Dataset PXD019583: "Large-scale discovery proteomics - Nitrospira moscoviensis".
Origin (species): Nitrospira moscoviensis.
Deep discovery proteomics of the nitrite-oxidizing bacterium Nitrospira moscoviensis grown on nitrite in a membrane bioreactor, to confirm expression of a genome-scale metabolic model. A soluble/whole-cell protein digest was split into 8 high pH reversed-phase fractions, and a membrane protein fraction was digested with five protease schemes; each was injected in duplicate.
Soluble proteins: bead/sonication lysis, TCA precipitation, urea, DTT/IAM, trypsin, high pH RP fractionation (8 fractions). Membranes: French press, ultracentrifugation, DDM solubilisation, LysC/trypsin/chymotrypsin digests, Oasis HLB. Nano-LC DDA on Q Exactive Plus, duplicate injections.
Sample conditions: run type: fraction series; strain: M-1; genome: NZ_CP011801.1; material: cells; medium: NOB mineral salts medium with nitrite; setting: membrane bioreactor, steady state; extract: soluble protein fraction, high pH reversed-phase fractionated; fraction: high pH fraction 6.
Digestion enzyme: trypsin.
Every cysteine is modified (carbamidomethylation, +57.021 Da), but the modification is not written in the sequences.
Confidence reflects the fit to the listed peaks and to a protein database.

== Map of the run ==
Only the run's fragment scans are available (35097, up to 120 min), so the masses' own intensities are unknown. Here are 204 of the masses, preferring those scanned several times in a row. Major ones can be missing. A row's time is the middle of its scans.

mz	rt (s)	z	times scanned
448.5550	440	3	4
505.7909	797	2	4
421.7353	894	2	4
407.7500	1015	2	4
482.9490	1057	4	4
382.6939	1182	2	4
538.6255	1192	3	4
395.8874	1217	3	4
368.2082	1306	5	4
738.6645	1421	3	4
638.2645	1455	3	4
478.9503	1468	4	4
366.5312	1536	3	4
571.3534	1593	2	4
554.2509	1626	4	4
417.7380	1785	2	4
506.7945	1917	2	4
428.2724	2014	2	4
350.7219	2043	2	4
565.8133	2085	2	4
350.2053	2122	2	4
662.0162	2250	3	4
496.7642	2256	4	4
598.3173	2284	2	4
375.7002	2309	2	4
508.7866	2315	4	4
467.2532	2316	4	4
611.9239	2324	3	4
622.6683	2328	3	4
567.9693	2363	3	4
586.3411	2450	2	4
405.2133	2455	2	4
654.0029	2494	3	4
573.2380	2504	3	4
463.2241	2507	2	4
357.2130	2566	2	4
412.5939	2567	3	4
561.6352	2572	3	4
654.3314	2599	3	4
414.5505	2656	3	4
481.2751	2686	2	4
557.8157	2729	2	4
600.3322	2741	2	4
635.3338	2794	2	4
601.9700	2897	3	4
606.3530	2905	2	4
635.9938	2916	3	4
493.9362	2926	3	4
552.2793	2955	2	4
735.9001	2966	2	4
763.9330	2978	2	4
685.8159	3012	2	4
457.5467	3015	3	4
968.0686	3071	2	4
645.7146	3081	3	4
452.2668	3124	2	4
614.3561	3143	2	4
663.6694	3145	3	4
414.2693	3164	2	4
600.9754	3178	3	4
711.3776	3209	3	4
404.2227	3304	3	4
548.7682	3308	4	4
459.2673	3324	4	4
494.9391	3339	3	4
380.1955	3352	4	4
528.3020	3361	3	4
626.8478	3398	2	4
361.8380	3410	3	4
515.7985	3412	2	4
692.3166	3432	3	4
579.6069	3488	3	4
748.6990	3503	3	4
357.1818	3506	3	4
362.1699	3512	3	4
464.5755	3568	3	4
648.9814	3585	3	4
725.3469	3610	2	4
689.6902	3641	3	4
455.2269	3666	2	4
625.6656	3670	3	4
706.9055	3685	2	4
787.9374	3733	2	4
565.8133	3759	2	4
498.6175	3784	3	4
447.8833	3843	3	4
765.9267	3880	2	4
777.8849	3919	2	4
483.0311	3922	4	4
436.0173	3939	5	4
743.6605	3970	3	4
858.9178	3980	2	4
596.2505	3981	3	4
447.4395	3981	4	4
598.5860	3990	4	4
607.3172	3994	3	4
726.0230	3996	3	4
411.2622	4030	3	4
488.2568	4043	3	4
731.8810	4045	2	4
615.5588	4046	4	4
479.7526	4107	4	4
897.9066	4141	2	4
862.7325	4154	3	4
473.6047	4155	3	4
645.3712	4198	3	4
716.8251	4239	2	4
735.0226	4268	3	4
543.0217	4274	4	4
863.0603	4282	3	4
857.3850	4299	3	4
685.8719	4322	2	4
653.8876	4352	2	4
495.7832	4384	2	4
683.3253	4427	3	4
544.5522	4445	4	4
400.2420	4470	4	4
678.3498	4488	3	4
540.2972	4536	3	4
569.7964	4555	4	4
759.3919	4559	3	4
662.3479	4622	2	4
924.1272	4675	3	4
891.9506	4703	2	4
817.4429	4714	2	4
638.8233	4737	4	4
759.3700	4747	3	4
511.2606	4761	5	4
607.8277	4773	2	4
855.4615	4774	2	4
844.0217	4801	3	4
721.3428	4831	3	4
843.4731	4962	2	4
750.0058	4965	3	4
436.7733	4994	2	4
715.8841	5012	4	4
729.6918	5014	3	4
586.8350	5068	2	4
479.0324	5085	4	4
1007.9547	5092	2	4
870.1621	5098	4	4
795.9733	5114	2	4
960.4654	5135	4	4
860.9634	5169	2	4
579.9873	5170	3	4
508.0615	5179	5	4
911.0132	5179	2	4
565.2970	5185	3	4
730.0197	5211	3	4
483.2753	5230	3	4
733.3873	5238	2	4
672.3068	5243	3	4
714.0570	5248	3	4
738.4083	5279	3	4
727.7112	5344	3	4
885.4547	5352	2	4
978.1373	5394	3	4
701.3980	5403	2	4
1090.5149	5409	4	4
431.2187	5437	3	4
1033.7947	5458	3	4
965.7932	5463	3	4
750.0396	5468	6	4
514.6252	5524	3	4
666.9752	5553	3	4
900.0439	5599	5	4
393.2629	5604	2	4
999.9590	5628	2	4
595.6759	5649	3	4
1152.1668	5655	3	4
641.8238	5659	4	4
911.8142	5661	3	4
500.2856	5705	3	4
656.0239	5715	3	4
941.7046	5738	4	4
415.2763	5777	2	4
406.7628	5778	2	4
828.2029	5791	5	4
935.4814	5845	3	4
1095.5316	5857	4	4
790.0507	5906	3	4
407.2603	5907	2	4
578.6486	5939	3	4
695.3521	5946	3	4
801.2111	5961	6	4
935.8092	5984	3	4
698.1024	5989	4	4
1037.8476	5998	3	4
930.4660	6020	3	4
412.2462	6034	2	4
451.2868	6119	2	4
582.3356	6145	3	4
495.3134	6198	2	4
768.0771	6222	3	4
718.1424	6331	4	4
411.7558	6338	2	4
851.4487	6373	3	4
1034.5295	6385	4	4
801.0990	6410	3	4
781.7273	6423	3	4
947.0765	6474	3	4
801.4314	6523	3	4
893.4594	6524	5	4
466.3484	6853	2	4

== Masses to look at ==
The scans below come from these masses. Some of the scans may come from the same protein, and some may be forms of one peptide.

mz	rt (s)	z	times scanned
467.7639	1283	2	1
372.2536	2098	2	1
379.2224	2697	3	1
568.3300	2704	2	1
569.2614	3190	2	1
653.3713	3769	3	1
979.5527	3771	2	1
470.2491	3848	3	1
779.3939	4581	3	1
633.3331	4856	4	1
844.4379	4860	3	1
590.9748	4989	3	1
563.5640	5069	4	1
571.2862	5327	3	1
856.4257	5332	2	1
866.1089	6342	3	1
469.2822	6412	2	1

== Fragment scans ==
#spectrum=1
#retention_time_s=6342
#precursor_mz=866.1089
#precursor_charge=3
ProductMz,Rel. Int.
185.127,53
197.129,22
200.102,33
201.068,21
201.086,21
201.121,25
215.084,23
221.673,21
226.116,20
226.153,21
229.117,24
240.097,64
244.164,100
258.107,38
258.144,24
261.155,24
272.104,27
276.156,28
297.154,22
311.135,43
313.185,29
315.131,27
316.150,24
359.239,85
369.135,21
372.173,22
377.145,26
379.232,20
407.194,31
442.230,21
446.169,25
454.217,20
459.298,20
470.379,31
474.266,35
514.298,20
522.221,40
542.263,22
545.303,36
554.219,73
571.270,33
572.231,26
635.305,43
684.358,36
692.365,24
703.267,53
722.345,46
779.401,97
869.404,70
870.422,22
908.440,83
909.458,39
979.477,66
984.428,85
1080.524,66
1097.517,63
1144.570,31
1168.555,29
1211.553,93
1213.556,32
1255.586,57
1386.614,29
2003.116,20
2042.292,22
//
What each peak is:
185.13 b2
258.11 internal-ADA
313.19 b3
359.24 y3
372.17 internal-EEI
442.23 b4
474.27 y4
545.30 y5
571.27 b5
684.36 b6
692.37 y6
779.40 y7
870.42 b8-H2O
908.44 y8
979.48 y9
1080.52 y10
1211.55 y11
Potential peptides:
  LAQEEIFGPVLSVMTAESFADALR via the M+2 peak 99%
Source protein: Bifunctional protein PutA (putA, A0A0K2GCA8)

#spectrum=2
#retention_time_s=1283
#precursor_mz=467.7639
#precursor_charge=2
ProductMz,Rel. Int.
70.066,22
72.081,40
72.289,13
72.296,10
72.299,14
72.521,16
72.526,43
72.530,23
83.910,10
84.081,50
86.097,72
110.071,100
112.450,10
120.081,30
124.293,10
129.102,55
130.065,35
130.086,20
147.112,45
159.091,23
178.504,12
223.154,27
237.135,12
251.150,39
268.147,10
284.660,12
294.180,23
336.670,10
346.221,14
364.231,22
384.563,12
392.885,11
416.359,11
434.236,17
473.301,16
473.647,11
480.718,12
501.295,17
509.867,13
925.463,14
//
What each peak is:
84.08 imm K-NH3
86.10 imm L/I
110.07 imm H
129.10 y1-H2O
130.09 y1-NH3
147.11 y1
159.09 imm W
223.15 a2
251.15 b2
346.22 b3-H2O
364.23 b3
434.24 y3
501.30 b4
Potential peptides:
  HLLHWTK 90%
Source protein: Bifunctional protein PutA (putA, A0A0K2GCA8)

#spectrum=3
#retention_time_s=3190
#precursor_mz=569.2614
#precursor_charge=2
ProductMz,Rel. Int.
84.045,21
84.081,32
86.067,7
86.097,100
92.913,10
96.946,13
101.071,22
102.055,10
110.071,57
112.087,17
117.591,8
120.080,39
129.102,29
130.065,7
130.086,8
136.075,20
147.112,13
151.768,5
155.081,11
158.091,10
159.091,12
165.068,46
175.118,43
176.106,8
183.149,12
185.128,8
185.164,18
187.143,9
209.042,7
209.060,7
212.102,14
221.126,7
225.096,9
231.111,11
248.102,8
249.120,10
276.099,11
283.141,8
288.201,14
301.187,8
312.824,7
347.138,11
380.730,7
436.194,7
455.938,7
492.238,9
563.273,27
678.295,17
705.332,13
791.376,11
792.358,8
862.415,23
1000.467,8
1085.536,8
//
What each peak is:
84.05 imm Q-NH3
86.10 imm L/I
101.07 imm Q
112.09 imm R-NH3
158.09 y1-NH3
159.09 imm W
175.12 y1
212.10 b2-CH4SO
248.10 a2
276.10 b2
347.14 b3
492.24 y3
563.27 y4
678.30 y5
791.38 y6
862.42 y7
Potential peptides:
  M[Oxidation]QALDAWMR 99%
Source protein: Uncharacterized protein (NITMOv2_2252, A0A0K2GCJ5)

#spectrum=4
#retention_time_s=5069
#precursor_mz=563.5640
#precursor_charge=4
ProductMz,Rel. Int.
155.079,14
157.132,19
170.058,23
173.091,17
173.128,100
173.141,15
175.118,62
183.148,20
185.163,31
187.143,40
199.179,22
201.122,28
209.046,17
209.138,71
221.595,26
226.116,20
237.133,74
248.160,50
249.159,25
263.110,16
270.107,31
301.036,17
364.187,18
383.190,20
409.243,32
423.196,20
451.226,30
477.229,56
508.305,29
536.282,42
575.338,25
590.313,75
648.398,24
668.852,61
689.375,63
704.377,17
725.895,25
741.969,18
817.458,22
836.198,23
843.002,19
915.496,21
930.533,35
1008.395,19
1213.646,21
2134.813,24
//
What each peak is:
155.08 internal-PG
173.09 y3-H2O++
209.14 a2
237.13 b2
248.16 y2
270.11 internal-PGD
383.19 internal-PGDL
423.20 b4
477.23 y4
536.28 b5
590.31 y5
668.85 b13++
689.38 y6
704.38 b7
817.46 b8
930.53 b9
Potential peptides:
  HVADLPALLHPGDLLVLNDTK 99%
Source protein: S-adenosylmethionine:tRNA ribosyltransferase-isomerase (queA, A0A0K2G8N3)

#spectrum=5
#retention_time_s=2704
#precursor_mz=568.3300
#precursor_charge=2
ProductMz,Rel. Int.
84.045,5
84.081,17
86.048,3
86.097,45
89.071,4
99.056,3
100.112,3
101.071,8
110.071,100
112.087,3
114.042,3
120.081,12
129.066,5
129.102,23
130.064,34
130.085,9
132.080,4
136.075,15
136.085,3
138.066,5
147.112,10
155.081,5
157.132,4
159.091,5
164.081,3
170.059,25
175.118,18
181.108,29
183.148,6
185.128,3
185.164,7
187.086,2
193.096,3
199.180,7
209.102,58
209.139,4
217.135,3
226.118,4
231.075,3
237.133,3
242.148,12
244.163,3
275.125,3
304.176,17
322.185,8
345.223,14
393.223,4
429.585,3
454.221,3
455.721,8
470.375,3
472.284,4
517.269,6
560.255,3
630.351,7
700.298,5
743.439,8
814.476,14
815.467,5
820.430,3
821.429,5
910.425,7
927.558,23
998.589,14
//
What each peak is:
86.10 imm L/I
110.07 imm H
112.09 imm R-NH3
157.13 internal-AL-CO
175.12 y1
181.11 a2
185.13 internal-AL
209.10 b2
304.18 b3-H2O
322.19 b3
345.22 y3
393.22 b4
517.27 y5
630.35 y6
743.44 y7
814.48 y8
927.56 y9
998.59 y10
Potential peptides:
  HALALLGDAVR 99%
Source protein: Bifunctional protein PutA (putA, A0A0K2GCA8)

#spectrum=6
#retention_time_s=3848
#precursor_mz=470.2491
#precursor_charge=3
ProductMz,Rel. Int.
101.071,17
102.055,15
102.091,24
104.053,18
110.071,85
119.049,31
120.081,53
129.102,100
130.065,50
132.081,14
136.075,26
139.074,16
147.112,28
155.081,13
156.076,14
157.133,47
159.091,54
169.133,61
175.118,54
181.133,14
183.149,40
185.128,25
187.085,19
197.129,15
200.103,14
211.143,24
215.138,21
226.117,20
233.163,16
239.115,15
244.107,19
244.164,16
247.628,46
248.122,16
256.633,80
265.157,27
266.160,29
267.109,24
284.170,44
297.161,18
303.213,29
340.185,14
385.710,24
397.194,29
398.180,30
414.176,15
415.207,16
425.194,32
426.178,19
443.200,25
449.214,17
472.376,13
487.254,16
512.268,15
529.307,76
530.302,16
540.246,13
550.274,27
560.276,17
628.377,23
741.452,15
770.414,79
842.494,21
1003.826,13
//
What each peak is:
101.07 a1
102.06 imm E
110.07 imm H
120.08 imm F
129.10 y1-H2O
147.11 y1
159.09 imm W
200.10 b2
239.12 b3-H2O
266.16 y2-H2O
284.17 y2
385.71 y6++
414.18 internal-FEH
415.21 a4
425.19 b4-H2O
426.18 b4-NH3
443.20 b4
487.25 internal-PLFE
560.28 y4
770.41 y6
Potential peptides:
  QAGWPVPLFEHK 99%
Source protein: Bifunctional protein PutA (putA, A0A0K2GCA8)

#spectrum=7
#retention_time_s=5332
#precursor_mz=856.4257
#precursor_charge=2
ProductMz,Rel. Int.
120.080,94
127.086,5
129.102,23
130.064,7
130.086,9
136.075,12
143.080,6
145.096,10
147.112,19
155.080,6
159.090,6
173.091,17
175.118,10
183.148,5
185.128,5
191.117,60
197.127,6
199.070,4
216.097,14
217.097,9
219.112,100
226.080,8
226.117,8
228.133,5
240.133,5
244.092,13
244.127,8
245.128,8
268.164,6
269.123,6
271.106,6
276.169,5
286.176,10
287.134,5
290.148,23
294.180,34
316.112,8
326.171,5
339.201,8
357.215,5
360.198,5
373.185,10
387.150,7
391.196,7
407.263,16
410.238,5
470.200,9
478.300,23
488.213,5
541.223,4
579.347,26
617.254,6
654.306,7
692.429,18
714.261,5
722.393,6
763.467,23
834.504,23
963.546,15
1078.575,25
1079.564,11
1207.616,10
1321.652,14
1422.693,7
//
What each peak is:
120.08 imm F
129.10 y1-H2O
130.09 y1-NH3
143.08 internal-AA
145.10 internal-AT-CO
147.11 y1
155.08 internal-AT-H2O
173.09 internal-AT
185.13 internal-AL
191.12 a2
216.10 internal-TN
219.11 b2
226.08 internal-NE-H2O
226.12 internal-AAT-H2O
244.09 internal-NE
244.13 internal-AAT
268.16 internal-ALT-H2O
269.12 internal-ATN-H2O
276.17 y2-H2O
286.18 internal-ALT
287.13 internal-ATN
290.15 b3
294.18 y2
316.11 internal-DEA
373.19 b4-H2O
387.15 internal-DEAA
391.20 b4
407.26 y3
478.30 y4
488.21 b5-NH3
579.35 y5
617.25 b6-NH3
692.43 y6
763.47 y7
834.50 y8
963.55 y9
1078.58 y10
1207.62 y11
1321.65 y12
1422.69 y13
Potential peptides:
  FAATNEDEAALTALFK 99%
Source protein: Uncharacterized protein (NITMOv2_2252, A0A0K2GCJ5)

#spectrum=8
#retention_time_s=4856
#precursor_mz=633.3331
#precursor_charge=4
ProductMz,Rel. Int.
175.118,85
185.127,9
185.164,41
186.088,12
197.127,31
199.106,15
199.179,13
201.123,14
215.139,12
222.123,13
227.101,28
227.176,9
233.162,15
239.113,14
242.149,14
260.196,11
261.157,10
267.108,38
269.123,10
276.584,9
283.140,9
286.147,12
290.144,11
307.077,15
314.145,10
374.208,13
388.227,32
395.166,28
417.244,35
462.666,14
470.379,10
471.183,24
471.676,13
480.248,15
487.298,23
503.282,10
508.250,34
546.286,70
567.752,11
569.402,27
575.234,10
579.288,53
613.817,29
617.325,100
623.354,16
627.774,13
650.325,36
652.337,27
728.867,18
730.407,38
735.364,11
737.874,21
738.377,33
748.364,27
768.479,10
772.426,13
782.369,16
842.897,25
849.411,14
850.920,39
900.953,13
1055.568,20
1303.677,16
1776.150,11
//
What each peak is:
175.12 y1
185.13 internal-AI
199.11 internal-PT
227.10 internal-PE
239.11 a2
242.15 internal-GAI
267.11 b2
286.15 y2-H2O
290.14 b6++
395.17 b4
417.24 y3
508.25 b5
546.29 y4
579.29 b6
613.82 b13++
617.33 y5
650.33 b7
728.87 b15-H2O++
730.41 y6
737.87 b15++
738.38 b15++ isotope
850.92 b17++
1055.57 y9
1303.68 y11
Potential peptides:
  HEGAIAAPTAGLHFTPEVLAELER via the M+1 peak 99%
Source protein: S-adenosylmethionine:tRNA ribosyltransferase-isomerase (queA, A0A0K2G8N3)

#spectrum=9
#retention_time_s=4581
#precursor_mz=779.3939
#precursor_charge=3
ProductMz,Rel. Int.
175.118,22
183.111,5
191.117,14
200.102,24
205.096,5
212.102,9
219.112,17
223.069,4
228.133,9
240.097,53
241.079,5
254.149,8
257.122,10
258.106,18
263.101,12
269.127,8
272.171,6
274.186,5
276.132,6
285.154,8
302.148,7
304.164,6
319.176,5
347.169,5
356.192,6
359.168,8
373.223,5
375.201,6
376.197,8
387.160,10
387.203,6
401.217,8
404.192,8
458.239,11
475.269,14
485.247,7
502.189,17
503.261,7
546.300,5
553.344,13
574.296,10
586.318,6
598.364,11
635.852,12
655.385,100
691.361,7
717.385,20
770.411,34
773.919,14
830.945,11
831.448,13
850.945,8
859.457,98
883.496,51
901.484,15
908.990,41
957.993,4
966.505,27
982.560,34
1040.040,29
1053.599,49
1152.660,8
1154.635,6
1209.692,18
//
What each peak is:
175.12 y1
228.13 internal-NL
240.10 b2-H2O
241.08 b2-NH3
258.11 b2
263.10 internal-FD
276.13 internal-QF
285.15 internal-GNL
387.16 b3-H2O
502.19 b4-H2O
586.32 y11++
635.85 y12++
717.39 y13++
773.92 y14++
830.95 y15++
831.45 y15++ isotope
850.95 y16-NH3++
859.46 y16++
901.48 y9
908.99 y17++
957.99 y18-NH3++
966.51 y18++
1040.04 y19++
Potential peptides:
  EQFDVGNLYVNRPITGAMVGR 99%
Source protein: Bifunctional protein PutA (putA, A0A0K2GCA8)
Likely co-fragmented peptide: GAAFGVAVLDGPAGVVR [z=2] - b3 200.10, y2 274.19, b4 347.17, b5 404.19, b6 503.26, b7 574.30, y6 598.36, y7 655.39, y8 770.41, y9 883.50, y10 982.56, y11 1053.60, y12 1152.66, y13 1209.69

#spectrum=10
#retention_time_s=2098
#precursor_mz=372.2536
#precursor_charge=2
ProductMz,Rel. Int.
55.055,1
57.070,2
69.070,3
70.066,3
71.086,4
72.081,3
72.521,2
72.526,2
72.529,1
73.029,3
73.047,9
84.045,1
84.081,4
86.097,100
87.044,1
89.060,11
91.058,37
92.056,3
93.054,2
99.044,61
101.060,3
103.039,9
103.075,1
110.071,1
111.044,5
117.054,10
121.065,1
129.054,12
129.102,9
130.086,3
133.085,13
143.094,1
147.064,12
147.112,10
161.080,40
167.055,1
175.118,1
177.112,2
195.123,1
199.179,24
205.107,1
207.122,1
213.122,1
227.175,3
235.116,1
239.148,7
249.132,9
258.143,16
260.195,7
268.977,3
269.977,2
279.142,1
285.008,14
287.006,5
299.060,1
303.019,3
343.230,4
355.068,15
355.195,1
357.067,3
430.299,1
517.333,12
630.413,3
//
What each peak is:
84.08 imm K-NH3
86.10 imm L/I
129.10 y1-H2O
130.09 y1-NH3
147.11 y1
199.18 a2
227.18 b2
258.14 internal-ISG
260.20 y2
430.30 y4
517.33 y5
630.41 y6
Potential peptides:
  IISGLIK 95%
Source protein: S23 ribosomal protein (NITMOv2_3511, A0A0K2GG34)

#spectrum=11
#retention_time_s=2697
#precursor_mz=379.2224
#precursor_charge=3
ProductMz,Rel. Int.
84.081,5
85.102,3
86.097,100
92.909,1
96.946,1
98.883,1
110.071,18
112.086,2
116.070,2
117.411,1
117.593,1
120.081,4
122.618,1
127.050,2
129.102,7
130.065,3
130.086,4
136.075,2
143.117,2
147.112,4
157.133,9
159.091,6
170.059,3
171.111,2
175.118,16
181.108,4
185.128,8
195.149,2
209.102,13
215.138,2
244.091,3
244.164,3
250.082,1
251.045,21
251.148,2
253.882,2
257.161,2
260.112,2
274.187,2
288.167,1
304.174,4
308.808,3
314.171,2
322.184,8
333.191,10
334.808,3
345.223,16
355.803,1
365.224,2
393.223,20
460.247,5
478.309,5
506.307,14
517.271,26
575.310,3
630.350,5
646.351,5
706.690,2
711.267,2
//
The same neutral mass as scan 5, at another charge and at about the same time. The peaks in common include that scan's b2, b3, b4, y1, y3, y5 and y6.
What each peak is:
86.10 imm L/I
110.07 imm H
112.09 imm R-NH3
143.12 internal-LG-CO
157.13 internal-AL-CO
171.11 internal-LG
175.12 y1
181.11 a2
185.13 internal-AL
209.10 b2
244.09 internal-GDA
257.16 y2-NH3
274.19 y2
304.17 b3-H2O
322.18 b3
345.22 y3
365.22 a4
393.22 b4
460.25 y4
478.31 a5
506.31 b5
517.27 y5
630.35 y6
Potential peptides:
  HALALLGDAVR 99%
Source protein: Bifunctional protein PutA (putA, A0A0K2GCA8)

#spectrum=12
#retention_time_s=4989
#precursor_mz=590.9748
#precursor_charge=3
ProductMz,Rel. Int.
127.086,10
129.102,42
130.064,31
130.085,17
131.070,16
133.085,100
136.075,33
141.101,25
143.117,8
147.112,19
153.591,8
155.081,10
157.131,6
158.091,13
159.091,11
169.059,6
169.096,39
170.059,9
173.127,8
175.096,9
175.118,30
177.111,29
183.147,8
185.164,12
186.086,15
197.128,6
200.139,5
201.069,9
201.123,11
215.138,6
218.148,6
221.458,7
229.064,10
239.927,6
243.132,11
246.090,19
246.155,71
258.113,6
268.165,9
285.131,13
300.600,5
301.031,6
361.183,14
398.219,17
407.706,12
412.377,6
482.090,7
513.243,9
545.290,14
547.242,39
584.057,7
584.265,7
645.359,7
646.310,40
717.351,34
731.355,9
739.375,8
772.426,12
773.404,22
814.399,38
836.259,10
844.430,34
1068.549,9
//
What each peak is:
158.09 y1-NH3
175.12 y1
246.16 y2
268.17 internal-PAV
361.18 y3
398.22 b3
407.71 y8++
513.24 internal-HFID
545.29 b4
547.24 y5
646.31 y6
717.35 y7
773.40 b6
814.40 y8
844.43 b7
Potential peptides:
  LFHFIDALPAVADDAR 99%
Source protein: Bifunctional protein PutA (putA, A0A0K2GCA8)

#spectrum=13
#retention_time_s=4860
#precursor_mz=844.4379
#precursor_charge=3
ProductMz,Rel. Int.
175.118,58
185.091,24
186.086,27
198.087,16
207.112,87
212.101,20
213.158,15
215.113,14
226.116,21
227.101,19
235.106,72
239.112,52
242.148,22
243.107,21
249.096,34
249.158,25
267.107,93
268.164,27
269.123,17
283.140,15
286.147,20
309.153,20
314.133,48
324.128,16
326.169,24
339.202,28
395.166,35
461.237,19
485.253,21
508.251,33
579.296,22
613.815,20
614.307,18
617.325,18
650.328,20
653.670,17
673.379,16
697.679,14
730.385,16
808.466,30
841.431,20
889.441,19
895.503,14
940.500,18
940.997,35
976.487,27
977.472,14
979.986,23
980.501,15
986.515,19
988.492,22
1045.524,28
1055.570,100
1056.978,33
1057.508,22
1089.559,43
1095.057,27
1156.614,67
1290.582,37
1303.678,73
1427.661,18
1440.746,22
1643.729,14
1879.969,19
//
What each peak is:
175.12 y1
198.09 b4++
213.16 internal-VL
227.10 internal-PE
239.11 a2
242.15 internal-GAI
249.10 b2-H2O
267.11 b2
286.15 y2-H2O
324.13 b3
326.17 internal-PEV
395.17 b4
508.25 b5
579.30 b6
613.82 b13++
617.33 y5
650.33 b7
940.50 y17++
941.00 y17++ isotope
976.49 b11
1055.57 y9
1089.56 b12
1156.61 y10
1303.68 y11
1440.75 y12
1879.97 y17
Potential peptides:
  HEGAIAAPTAGLHFTPEVLAELER via the M+2 peak 99%
Source protein: S-adenosylmethionine:tRNA ribosyltransferase-isomerase (queA, A0A0K2G8N3)

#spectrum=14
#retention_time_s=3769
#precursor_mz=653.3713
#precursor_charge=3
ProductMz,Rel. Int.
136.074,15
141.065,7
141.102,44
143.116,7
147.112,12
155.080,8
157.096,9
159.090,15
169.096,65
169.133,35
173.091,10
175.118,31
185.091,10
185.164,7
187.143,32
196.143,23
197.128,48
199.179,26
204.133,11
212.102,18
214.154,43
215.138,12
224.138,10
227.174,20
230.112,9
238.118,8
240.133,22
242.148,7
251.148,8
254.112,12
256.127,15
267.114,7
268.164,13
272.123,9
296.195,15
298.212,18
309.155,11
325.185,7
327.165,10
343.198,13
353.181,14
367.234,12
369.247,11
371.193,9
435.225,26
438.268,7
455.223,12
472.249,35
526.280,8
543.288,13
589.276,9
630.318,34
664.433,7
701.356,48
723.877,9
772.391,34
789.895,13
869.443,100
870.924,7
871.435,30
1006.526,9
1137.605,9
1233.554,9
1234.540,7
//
What each peak is:
175.12 y1
199.18 a2
212.10 internal-AAS-H2O
227.17 b2
230.11 internal-AAS
238.12 internal-ASP-H2O
240.13 internal-AAP
256.13 internal-ASP
268.16 internal-APV
296.20 internal-PVV
298.21 b3
327.17 internal-ASPA
367.23 internal-APVV
369.25 b4
435.23 y9++
455.22 y4-NH3
472.25 y4
543.29 y5
630.32 y6
664.43 b7
701.36 y7
772.39 y8
869.44 y9
Potential peptides:
  LLAAPVVASPAVPAASAPAER 99%
Source protein: Bifunctional protein PutA (putA, A0A0K2GCA8)

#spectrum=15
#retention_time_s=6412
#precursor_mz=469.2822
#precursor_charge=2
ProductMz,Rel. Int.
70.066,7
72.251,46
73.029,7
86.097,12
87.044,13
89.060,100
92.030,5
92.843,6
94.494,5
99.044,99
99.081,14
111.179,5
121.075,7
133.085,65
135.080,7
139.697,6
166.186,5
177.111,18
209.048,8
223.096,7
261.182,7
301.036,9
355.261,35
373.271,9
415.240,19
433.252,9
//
What each peak is: no ion series assigned
Potential peptides: unidentified

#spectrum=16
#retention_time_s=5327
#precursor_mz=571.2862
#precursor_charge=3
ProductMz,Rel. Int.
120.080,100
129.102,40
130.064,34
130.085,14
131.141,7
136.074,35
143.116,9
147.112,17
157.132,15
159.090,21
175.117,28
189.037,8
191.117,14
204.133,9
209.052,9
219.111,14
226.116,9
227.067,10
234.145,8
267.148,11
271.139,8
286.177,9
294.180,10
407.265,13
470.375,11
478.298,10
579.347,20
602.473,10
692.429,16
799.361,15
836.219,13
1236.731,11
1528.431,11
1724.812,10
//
The same neutral mass as scan 7, at another charge and at about the same time. Recurring here: scan 7's b2, y1, y2, y3, y4, y5 and y6.
What each peak is:
120.08 imm F
129.10 y1-H2O
130.09 y1-NH3
147.11 y1
191.12 a2
204.13 y3++
219.11 b2
294.18 y2
407.27 y3
478.30 y4
579.35 y5
692.43 y6
Potential peptides:
  FAATNEDEAALTALFK 90%
Source protein: Uncharacterized protein (NITMOv2_2252, A0A0K2GCJ5)

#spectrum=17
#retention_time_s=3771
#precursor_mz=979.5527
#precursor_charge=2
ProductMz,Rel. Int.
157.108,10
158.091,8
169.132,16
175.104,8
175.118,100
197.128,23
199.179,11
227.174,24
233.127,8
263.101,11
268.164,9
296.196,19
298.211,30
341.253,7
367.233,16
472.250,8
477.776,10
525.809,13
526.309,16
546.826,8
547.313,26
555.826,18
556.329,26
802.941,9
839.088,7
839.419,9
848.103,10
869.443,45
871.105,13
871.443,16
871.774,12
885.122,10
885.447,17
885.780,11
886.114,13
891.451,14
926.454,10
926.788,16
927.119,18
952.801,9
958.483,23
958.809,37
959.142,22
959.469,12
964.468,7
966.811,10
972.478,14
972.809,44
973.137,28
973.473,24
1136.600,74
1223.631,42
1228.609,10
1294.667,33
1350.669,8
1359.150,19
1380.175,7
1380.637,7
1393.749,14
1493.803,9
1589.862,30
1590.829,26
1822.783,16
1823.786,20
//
The same neutral mass as scan 14, in a different charge state and at about the same time. The peaks in common include that scan's b2, b3, y1, y4 and y9.
What each peak is:
157.11 y1-H2O
158.09 y1-NH3
175.12 y1
199.18 a2
227.17 b2
268.16 internal-APV
296.20 internal-PVV
298.21 b3
367.23 internal-APVV
472.25 y4
869.44 y9
1136.60 y12
1223.63 y13
1294.67 y14
1393.75 y15
1589.86 y17
Potential peptides:
  LLAAPVVASPAVPAASAPAER 99%
Source protein: Bifunctional protein PutA (putA, A0A0K2GCA8)

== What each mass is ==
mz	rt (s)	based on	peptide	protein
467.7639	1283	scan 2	HLLHWTK	putA
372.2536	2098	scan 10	IISGLIK	S23 ribosomal protein (A0A0K2GG34)
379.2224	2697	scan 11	HALALLGDAVR	putA
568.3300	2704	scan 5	HALALLGDAVR	putA
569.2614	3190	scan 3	M[Oxidation]QALDAWMR	Uncharacterized protein (A0A0K2GCJ5)
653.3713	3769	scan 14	LLAAPVVASPAVPAASAPAER	putA
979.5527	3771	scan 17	LLAAPVVASPAVPAASAPAER	putA
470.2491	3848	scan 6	QAGWPVPLFEHK	putA
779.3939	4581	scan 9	EQFDVGNLYVNRPITGAMVGR	putA
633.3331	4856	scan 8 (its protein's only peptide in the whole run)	HEGAIAAPTAGLHFTPEVLAELER via the M+1 peak	queA (rests on one peptide)
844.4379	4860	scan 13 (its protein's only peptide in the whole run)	HEGAIAAPTAGLHFTPEVLAELER via the M+2 peak	queA (rests on one peptide)
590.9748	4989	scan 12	LFHFIDALPAVADDAR	putA
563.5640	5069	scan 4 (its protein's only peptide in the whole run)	HVADLPALLHPGDLLVLNDTK	queA (rests on one peptide)
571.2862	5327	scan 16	FAATNEDEAALTALFK	Uncharacterized protein (A0A0K2GCJ5)
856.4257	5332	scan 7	FAATNEDEAALTALFK	Uncharacterized protein (A0A0K2GCJ5)
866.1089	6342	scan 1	LAQEEIFGPVLSVMTAESFADALR via the M+2 peak	putA
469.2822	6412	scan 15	not assigned	-

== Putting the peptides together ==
- Scans 1, 2, 5, 6, 9, 11, 12, 14 and 17: 7 peptides of Bifunctional protein PutA (putA, A0A0K2GCA8). These scans cover residues 69-84, 182-192, 303-309, 334-345, 461-481, 887-910 and 936-956 of its 999 residues.
- Scans 3, 7 and 16: 2 peptides of Uncharacterized protein (NITMOv2_2252, A0A0K2GCJ5). These scans cover residues 43-58 and 85-93 of its 98 residues.
- Scans 4, 8 and 13: 2 peptides of S-adenosylmethionine:tRNA ribosyltransferase-isomerase (queA, A0A0K2G8N3). These scans cover residues 42-62 and 169-192 of its 339 residues.